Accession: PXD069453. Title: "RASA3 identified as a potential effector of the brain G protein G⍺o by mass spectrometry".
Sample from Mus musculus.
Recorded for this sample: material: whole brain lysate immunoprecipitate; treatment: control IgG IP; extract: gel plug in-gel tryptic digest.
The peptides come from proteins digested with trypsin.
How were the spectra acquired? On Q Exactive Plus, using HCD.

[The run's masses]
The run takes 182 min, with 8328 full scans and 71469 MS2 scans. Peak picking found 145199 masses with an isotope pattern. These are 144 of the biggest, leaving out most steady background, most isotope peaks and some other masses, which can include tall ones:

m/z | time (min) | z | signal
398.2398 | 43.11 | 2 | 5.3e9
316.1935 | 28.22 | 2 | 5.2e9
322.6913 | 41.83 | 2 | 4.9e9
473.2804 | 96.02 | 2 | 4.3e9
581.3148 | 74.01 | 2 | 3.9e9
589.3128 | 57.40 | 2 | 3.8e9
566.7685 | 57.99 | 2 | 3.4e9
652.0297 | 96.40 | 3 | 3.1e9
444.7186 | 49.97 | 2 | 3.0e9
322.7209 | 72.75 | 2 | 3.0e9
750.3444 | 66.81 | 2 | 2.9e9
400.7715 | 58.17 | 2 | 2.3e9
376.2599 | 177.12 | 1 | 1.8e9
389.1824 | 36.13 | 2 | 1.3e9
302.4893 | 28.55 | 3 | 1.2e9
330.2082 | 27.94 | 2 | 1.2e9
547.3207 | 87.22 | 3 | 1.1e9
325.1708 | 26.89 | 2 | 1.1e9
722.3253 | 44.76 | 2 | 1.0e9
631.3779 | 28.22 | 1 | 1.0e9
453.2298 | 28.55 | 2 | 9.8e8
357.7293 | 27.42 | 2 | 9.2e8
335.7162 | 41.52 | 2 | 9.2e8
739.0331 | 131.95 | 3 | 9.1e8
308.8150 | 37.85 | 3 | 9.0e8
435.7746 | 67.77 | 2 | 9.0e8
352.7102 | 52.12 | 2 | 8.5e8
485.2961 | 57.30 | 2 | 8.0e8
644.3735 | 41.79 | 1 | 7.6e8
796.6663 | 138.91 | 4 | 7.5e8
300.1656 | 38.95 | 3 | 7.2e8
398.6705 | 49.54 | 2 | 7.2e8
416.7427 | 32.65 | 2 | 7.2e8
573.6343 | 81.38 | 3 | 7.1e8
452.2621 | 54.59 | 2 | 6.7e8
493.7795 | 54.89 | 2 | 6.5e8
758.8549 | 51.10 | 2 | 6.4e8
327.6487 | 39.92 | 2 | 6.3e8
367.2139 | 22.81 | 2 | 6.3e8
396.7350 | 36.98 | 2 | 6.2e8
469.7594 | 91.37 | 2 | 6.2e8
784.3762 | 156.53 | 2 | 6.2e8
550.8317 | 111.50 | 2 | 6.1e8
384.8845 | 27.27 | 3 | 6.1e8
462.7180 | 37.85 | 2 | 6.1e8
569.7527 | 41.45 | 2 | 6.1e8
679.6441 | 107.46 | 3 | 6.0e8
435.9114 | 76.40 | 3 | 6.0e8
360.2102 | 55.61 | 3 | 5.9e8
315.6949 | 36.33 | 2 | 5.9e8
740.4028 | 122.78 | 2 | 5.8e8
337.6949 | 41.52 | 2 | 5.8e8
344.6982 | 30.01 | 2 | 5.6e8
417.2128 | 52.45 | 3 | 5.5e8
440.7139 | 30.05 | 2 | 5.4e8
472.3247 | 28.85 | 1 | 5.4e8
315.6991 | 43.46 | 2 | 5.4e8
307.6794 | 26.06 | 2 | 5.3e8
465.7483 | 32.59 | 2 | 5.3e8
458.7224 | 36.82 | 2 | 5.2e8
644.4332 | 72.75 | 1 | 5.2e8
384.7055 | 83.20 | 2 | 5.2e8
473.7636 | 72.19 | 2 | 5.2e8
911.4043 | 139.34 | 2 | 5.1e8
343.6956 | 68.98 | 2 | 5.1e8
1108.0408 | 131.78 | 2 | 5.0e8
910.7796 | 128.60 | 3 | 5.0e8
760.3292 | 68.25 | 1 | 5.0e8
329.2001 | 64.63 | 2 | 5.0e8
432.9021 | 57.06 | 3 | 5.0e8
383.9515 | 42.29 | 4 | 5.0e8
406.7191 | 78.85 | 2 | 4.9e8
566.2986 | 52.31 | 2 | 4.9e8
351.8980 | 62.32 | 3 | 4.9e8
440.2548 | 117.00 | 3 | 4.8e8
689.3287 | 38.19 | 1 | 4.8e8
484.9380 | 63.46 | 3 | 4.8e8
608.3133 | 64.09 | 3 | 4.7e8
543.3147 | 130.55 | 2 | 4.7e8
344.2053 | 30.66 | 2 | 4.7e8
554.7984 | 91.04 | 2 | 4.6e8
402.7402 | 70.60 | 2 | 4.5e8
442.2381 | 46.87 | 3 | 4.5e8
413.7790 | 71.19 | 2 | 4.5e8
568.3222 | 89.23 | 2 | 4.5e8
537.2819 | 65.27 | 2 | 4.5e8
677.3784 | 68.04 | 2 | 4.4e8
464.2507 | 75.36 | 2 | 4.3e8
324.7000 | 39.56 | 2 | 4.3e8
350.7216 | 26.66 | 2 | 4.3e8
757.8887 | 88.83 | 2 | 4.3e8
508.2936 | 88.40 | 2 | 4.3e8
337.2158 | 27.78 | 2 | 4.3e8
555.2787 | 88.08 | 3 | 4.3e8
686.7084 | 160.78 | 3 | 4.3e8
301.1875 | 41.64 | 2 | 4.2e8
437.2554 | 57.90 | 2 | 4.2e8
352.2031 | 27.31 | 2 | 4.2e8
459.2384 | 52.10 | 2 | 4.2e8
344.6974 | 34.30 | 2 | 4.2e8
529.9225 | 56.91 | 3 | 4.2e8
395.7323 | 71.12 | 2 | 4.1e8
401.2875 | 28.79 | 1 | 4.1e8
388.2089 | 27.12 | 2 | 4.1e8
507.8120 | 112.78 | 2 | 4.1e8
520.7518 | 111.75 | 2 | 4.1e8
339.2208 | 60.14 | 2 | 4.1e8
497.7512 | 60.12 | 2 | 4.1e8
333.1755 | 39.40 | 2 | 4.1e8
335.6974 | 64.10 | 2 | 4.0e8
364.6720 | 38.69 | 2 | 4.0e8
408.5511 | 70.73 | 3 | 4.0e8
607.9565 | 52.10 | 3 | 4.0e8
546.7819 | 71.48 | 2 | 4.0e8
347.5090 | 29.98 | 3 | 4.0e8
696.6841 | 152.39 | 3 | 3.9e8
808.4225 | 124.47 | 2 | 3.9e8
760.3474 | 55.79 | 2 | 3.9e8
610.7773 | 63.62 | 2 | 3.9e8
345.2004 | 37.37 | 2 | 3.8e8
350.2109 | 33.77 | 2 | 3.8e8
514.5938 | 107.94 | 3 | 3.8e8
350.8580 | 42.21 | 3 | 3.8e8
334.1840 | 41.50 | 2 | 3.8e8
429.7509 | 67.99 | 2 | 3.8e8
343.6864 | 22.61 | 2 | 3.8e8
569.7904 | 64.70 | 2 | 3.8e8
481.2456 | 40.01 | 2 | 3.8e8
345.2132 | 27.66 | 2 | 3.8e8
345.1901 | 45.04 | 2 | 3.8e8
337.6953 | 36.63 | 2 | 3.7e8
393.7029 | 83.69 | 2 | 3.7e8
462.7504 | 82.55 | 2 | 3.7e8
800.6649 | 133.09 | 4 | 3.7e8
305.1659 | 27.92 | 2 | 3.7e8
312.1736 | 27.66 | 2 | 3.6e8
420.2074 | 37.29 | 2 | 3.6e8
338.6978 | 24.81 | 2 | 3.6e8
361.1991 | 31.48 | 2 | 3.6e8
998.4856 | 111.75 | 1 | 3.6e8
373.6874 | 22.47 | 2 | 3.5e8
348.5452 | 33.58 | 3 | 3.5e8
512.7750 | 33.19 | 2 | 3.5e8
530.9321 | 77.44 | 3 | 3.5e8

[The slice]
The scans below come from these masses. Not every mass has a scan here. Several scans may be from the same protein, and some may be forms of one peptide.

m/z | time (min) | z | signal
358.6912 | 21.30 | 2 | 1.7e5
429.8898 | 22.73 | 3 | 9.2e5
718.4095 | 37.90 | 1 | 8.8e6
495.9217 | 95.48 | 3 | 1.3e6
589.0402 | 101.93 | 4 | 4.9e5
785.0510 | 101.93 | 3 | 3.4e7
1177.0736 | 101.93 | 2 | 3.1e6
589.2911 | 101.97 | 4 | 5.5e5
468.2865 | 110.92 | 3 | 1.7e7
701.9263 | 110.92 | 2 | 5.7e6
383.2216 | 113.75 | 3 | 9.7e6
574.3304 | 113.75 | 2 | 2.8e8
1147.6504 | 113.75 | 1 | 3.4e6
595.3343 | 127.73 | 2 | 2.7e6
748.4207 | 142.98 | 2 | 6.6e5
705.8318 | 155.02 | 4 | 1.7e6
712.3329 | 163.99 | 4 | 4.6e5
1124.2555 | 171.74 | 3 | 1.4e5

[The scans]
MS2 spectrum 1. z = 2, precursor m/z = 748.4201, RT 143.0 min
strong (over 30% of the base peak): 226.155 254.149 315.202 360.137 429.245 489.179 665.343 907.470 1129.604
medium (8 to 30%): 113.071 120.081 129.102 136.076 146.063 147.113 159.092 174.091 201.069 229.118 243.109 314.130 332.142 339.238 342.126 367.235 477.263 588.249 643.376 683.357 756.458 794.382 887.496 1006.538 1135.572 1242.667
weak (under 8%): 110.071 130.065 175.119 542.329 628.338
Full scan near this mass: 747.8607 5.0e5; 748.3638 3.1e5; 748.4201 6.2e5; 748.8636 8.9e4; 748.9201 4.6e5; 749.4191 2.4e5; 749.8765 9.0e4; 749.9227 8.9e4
Possible peptides:
- (+26.02)-NLINQMLTINPAK	highly likely
Fragment assignments:
mz,ion
113.071,a1
129.102,y1-H2O
147.113,y1
226.155,a2
243.109,internal NQ
254.149,b2
315.202,y3
339.238,a3
367.235,b3
429.245,y4
542.329,y5
643.376,y6
756.458,y7
887.496,y8
1129.604,y10

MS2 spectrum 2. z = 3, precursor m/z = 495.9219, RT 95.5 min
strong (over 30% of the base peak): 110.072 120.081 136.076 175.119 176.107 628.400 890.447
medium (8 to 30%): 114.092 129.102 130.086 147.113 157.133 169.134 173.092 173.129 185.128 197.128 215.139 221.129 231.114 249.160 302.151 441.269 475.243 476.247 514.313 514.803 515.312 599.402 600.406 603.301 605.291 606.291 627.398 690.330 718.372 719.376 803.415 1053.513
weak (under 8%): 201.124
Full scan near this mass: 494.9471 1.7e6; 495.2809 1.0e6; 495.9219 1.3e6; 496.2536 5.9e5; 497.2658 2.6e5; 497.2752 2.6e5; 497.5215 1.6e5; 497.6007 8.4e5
Possible peptides:
- FTALYSLSQYHR	almost certain
Fragment assignments:
mz,ion
110.072,imm H
120.081,imm F
136.076,imm Y
157.133,internal AL-CO
173.092,internal TA
173.129,internal SL-CO
175.119,y1
185.128,internal AL
201.124,internal SL
221.129,a2
231.114,b2-H2O
302.151,y4^2+
475.243,y3
603.301,y4
690.330,y5
803.415,y6
890.447,y7
1053.513,y8

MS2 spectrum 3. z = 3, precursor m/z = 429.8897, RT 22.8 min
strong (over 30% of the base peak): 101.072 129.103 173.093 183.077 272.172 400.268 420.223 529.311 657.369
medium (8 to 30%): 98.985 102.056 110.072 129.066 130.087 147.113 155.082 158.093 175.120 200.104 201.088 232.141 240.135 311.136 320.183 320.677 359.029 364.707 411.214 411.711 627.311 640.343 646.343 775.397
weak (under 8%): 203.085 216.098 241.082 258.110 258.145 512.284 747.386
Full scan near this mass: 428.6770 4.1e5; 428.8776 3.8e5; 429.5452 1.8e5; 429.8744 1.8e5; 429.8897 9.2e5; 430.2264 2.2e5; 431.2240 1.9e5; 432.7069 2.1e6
Possible peptides:
- (+42.01)-ADGVKPQTNSTK	less likely
Fragment assignments:
mz,ion
101.072,imm Q
129.103,y1-H2O
130.087,y1-NH3
147.113,y1
201.088,a2
258.110,a3
411.214,b8-H2O^2+
411.711,b8-NH3^2+
420.223,b8^2+
775.397,y7

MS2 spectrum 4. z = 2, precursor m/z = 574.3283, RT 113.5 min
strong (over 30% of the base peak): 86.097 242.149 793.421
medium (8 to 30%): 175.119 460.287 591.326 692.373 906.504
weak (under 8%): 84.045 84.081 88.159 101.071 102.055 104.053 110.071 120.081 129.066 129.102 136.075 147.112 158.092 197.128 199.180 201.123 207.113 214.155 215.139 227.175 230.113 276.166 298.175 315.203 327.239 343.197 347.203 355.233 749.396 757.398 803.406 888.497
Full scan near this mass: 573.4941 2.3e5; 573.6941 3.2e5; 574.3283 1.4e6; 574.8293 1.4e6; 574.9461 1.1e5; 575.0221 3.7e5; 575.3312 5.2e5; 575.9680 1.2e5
Possible peptides:
- GAILTTMLATR	almost certain
Fragment assignments:
mz,ion
86.097,imm L/I
101.071,a2
104.053,imm M
129.066,b2
158.092,y1-NH3
175.119,y1
197.128,internal LT-H2O
199.180,internal IL-CO
214.155,a3
215.139,internal LT
227.175,internal IL
242.149,b3
276.166,y2
327.239,a4
347.203,y3
355.233,b4
460.287,y4
591.326,y5
692.373,y6
793.421,y7
888.497,y8-H2O
906.504,y8

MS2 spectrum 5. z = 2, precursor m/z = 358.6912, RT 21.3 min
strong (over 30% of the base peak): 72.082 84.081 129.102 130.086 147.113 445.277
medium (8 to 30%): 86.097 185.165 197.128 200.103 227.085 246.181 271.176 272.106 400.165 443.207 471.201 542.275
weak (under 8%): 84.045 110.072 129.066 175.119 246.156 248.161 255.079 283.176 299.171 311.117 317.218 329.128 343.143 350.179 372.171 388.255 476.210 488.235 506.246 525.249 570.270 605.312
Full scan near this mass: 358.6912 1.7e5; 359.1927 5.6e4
Possible peptides:
- C(+39.99)KGAAVK	more likely than not
Fragment assignments:
mz,ion
72.082,imm V
84.081,imm K-NH3
129.066,internal GA
129.102,y1-H2O
130.086,y1-NH3
147.113,y1
200.103,internal GAA
246.181,y2
255.079,b2-NH3
272.106,b2
299.171,internal GAAV
311.117,b3-H2O
317.218,y3
329.128,b3
350.179,precursor-NH3^2+
372.171,a4
388.255,y4
400.165,b4
443.207,a5
445.277,y5
471.201,b5
542.275,a6
570.270,b6

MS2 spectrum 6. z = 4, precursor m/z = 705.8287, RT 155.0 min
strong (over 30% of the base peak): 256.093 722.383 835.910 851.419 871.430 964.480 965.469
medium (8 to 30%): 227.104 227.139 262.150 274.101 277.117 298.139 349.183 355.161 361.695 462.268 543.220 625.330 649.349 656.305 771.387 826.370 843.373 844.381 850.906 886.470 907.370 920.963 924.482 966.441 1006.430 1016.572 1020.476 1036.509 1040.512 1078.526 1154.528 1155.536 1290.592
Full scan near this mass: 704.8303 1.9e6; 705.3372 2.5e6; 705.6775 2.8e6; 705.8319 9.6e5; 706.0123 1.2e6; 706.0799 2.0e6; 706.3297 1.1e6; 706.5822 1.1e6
Possible peptides:
- IC(+57.02)DPGLTSFEPEALGNLVEGM(+15.99)DFHR	highly likely
Fragment assignments:
mz,ion
543.220,b5
656.305,b6
826.370,b8-H2O
843.373,y7-CH4SO
844.381,b8
850.906,y15^2+
907.370,y7
1006.430,y8
1290.592,y11

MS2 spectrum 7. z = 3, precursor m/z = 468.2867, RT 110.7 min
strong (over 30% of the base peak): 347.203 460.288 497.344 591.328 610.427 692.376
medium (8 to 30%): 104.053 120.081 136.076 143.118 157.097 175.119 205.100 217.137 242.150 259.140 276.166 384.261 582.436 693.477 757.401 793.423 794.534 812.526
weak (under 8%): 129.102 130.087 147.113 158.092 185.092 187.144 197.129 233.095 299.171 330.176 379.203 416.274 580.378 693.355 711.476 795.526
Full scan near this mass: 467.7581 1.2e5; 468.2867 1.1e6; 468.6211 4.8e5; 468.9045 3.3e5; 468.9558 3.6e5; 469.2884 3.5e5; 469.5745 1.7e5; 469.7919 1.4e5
Relative to scan 4, the neutral mass is about 255.20 Da heavier. Shared peaks include that scan's y1, y2, y3, y4, y5, y6 and y7. Moved by the same mass: that scan's b2 to 384.261 (b4 here), b3 to 497.344 (b5 here), b4 to 610.427 (b6 here).
Possible peptides:
- LK(+14.02)GAILTTMLATR	highly likely
Fragment assignments:
mz,ion
104.053,imm M
158.092,y1-NH3
175.119,y1
205.100,internal TM-CO
233.095,internal TM
242.150,internal GAI
259.140,y2-NH3
276.166,y2
330.176,y3-NH3
347.203,y3
384.261,b4
460.288,y4
497.344,b5
582.436,a6
591.328,y5
610.427,b6
692.376,y6
711.476,b7
793.423,y7
812.526,b8

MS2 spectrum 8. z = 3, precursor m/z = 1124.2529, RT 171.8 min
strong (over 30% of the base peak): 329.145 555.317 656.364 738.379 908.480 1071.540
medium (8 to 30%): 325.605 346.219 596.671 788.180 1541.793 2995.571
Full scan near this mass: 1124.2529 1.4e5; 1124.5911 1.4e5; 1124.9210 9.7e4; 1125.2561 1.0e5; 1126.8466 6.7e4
Possible peptides:
- NVDLLTPLASQLTYEGLIDEIYGIQNSYVK with an M+1 precursor	about even
Fragment assignments:
mz,ion
329.145,b3
555.317,b5
656.364,b6
738.379,y6
908.480,y8
1071.540,y9
1541.793,y13

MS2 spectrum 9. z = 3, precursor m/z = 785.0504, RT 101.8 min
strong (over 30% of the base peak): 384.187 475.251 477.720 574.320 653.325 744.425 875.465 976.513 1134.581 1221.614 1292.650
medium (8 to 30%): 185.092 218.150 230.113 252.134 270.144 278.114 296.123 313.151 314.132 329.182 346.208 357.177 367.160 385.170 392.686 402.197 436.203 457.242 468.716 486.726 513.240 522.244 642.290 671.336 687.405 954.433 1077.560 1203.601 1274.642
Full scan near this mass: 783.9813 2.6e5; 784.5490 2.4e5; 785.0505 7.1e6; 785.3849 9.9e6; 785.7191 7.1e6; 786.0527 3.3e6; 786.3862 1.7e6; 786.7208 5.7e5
Possible peptides:
- QTTAPATMSTAASGTTMGLVEQAK	almost certain
Fragment assignments:
mz,ion
218.150,y2
230.113,b2
252.134,internal TAP-H2O
270.144,internal TAP
313.151,b3-H2O
314.132,b3-NH3
329.182,y3-NH3
346.208,y3
357.177,internal VEQ
384.187,b4-H2O
385.170,b4-NH3
402.197,b4
457.242,y4-H2O
475.251,y4
574.320,y5
653.325,b7-H2O
671.336,b7
687.405,y6
744.425,y7
875.465,y8
976.513,y9
1077.560,y10
1134.581,y11
1203.601,y12-H2O
1221.614,y12
1274.642,y13-H2O
1292.650,y13

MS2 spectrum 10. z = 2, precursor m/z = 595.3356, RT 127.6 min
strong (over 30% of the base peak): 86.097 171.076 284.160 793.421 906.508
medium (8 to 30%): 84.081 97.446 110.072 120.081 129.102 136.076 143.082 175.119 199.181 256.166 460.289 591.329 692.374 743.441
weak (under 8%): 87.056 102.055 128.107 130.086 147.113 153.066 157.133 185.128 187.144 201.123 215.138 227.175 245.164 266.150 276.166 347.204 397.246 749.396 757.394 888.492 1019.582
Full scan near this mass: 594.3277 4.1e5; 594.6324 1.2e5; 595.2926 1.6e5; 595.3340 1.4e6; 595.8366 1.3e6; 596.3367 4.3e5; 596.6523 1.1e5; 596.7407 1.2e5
Against scan 4, this peptide measures about 42.01 Da heavier. The peaks in common include scan 4's y1, y2, y3, y4, y5, y6, y7 and y8. Shifted by that mass: that scan's b2 to 171.076, b3 to 284.160, b4 to 397.246.
Possible peptides:
- (+42.01)-GAILTTMLATR	more likely than not
Fragment assignments:
mz,ion
86.097,imm L/I
143.082,a2
153.066,b2-H2O
157.133,internal AI-CO
171.076,b2
175.119,y1
185.128,internal AI
187.144,internal LT-CO
199.181,internal IL-CO
215.138,internal LT
227.175,internal IL
256.166,a3
266.150,b3-H2O
276.166,y2
284.160,b3
347.204,y3
397.246,b4
460.289,y4
591.329,y5
692.374,y6
793.421,y7
888.492,y8-H2O
906.508,y8
1019.582,y9

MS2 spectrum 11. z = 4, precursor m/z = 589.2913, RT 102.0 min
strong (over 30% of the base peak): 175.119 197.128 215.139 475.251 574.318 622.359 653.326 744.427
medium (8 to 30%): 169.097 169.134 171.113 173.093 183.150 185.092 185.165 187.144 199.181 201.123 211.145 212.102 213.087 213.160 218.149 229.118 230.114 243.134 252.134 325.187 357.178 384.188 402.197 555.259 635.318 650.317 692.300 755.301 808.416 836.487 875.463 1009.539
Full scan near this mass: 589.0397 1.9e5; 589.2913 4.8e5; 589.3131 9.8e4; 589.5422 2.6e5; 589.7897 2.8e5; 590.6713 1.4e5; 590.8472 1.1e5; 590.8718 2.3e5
Possible peptides:
- QTTAPATMSTAASGTTMGLVEQAK with an M+1 precursor	highly likely
Fragment assignments:
mz,ion
169.097,internal AP
171.113,internal GL
173.093,internal TA
185.165,internal LV-CO
201.123,y2-NH3
212.102,b2-H2O
213.087,b2-NH3
213.160,internal LV
218.149,y2
229.118,internal VE
230.114,b2
357.178,internal VEQ
384.188,b4-H2O
402.197,b4
475.251,y4
574.318,y5
653.326,b7-H2O
744.427,y7
875.463,y8

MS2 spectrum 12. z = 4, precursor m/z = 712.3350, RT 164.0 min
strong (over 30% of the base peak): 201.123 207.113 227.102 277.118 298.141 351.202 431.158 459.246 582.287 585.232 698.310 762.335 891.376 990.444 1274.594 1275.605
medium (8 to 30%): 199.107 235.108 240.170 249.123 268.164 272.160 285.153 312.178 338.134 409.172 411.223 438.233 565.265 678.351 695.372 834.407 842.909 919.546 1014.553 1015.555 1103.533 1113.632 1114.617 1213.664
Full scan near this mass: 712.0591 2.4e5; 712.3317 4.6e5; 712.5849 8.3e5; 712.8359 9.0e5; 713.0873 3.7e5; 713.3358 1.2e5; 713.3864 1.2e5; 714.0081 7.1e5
Possible peptides:
- (+42.01)-IC(+57.02)DPGLTSFEPEALGNLVEGMDFHR	about even
Fragment assignments:
mz,ion
199.107,internal EP-CO
207.113,internal SF-CO
227.102,internal EP
235.108,internal SF
249.123,internal FE-CO
268.164,internal PGL
272.160,internal GLT
277.118,internal FE
285.153,internal LGN
298.141,internal PEA
312.178,y2
411.223,internal PEAL
431.158,b3
459.246,y3
582.287,internal PEALGN
585.232,b5
762.335,y6
842.909,y15^2+
891.376,y7
990.444,y8
1103.533,y9
1274.594,y11
1275.605,y11 iso1

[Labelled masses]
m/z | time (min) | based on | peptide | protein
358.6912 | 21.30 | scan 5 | C(+39.99)KGAAVK (uncertain) | Camk2b (or a close relative), if the peptide is right
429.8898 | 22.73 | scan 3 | (+42.01)-ADGVKPQTNSTK (only a guess) | Camk2b, if the peptide is right
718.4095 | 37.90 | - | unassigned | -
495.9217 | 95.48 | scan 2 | FTALYSLSQYHR | Arhgap5
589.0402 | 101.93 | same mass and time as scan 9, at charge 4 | QTTAPATMSTAASGTTMGLVEQAK | Camk2b
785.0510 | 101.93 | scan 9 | QTTAPATMSTAASGTTMGLVEQAK | Camk2b
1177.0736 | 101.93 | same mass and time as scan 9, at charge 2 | QTTAPATMSTAASGTTMGLVEQAK | Camk2b
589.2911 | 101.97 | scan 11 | QTTAPATMSTAASGTTMGLVEQAK with an M+1 precursor | Camk2b
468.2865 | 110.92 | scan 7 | LK(+14.02)GAILTTMLATR | Camk2b (or a close relative)
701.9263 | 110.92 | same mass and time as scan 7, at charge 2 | LK(+14.02)GAILTTMLATR | Camk2b (or a close relative)
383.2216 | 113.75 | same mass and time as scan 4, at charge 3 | GAILTTMLATR | Camk2b (or a close relative)
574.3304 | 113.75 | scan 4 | GAILTTMLATR | Camk2b (or a close relative)
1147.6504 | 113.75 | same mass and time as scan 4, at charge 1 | GAILTTMLATR | Camk2b (or a close relative)
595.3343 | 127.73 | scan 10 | (+42.01)-GAILTTMLATR (uncertain) | Camk2b (or a close relative), if the peptide is right
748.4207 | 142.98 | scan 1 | (+26.02)-NLINQMLTINPAK | Camk2b (or a close relative)
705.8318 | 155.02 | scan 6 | IC(+57.02)DPGLTSFEPEALGNLVEGM(+15.99)DFHR | Camk2b
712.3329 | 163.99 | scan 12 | (+42.01)-IC(+57.02)DPGLTSFEPEALGNLVEGMDFHR (only a guess) | Camk2b, if the peptide is right
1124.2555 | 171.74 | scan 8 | NVDLLTPLASQLTYEGLIDEIYGIQNSYVK with an M+1 precursor (uncertain) | Vps33a, if the peptide is right

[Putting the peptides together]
- Scans 1, 4, 6, 7, 9 and 11: 5 peptides of Calcium/calmodulin-dependent protein kinase type II subunit beta (Camk2b, P28652). These scans cover residues 247-259, 300-312, 319-342 and 436-460 of its 542 residues. 3 of the peptides could also come from a close relative. Scans 3, 5, 10 and 12 may belong here too.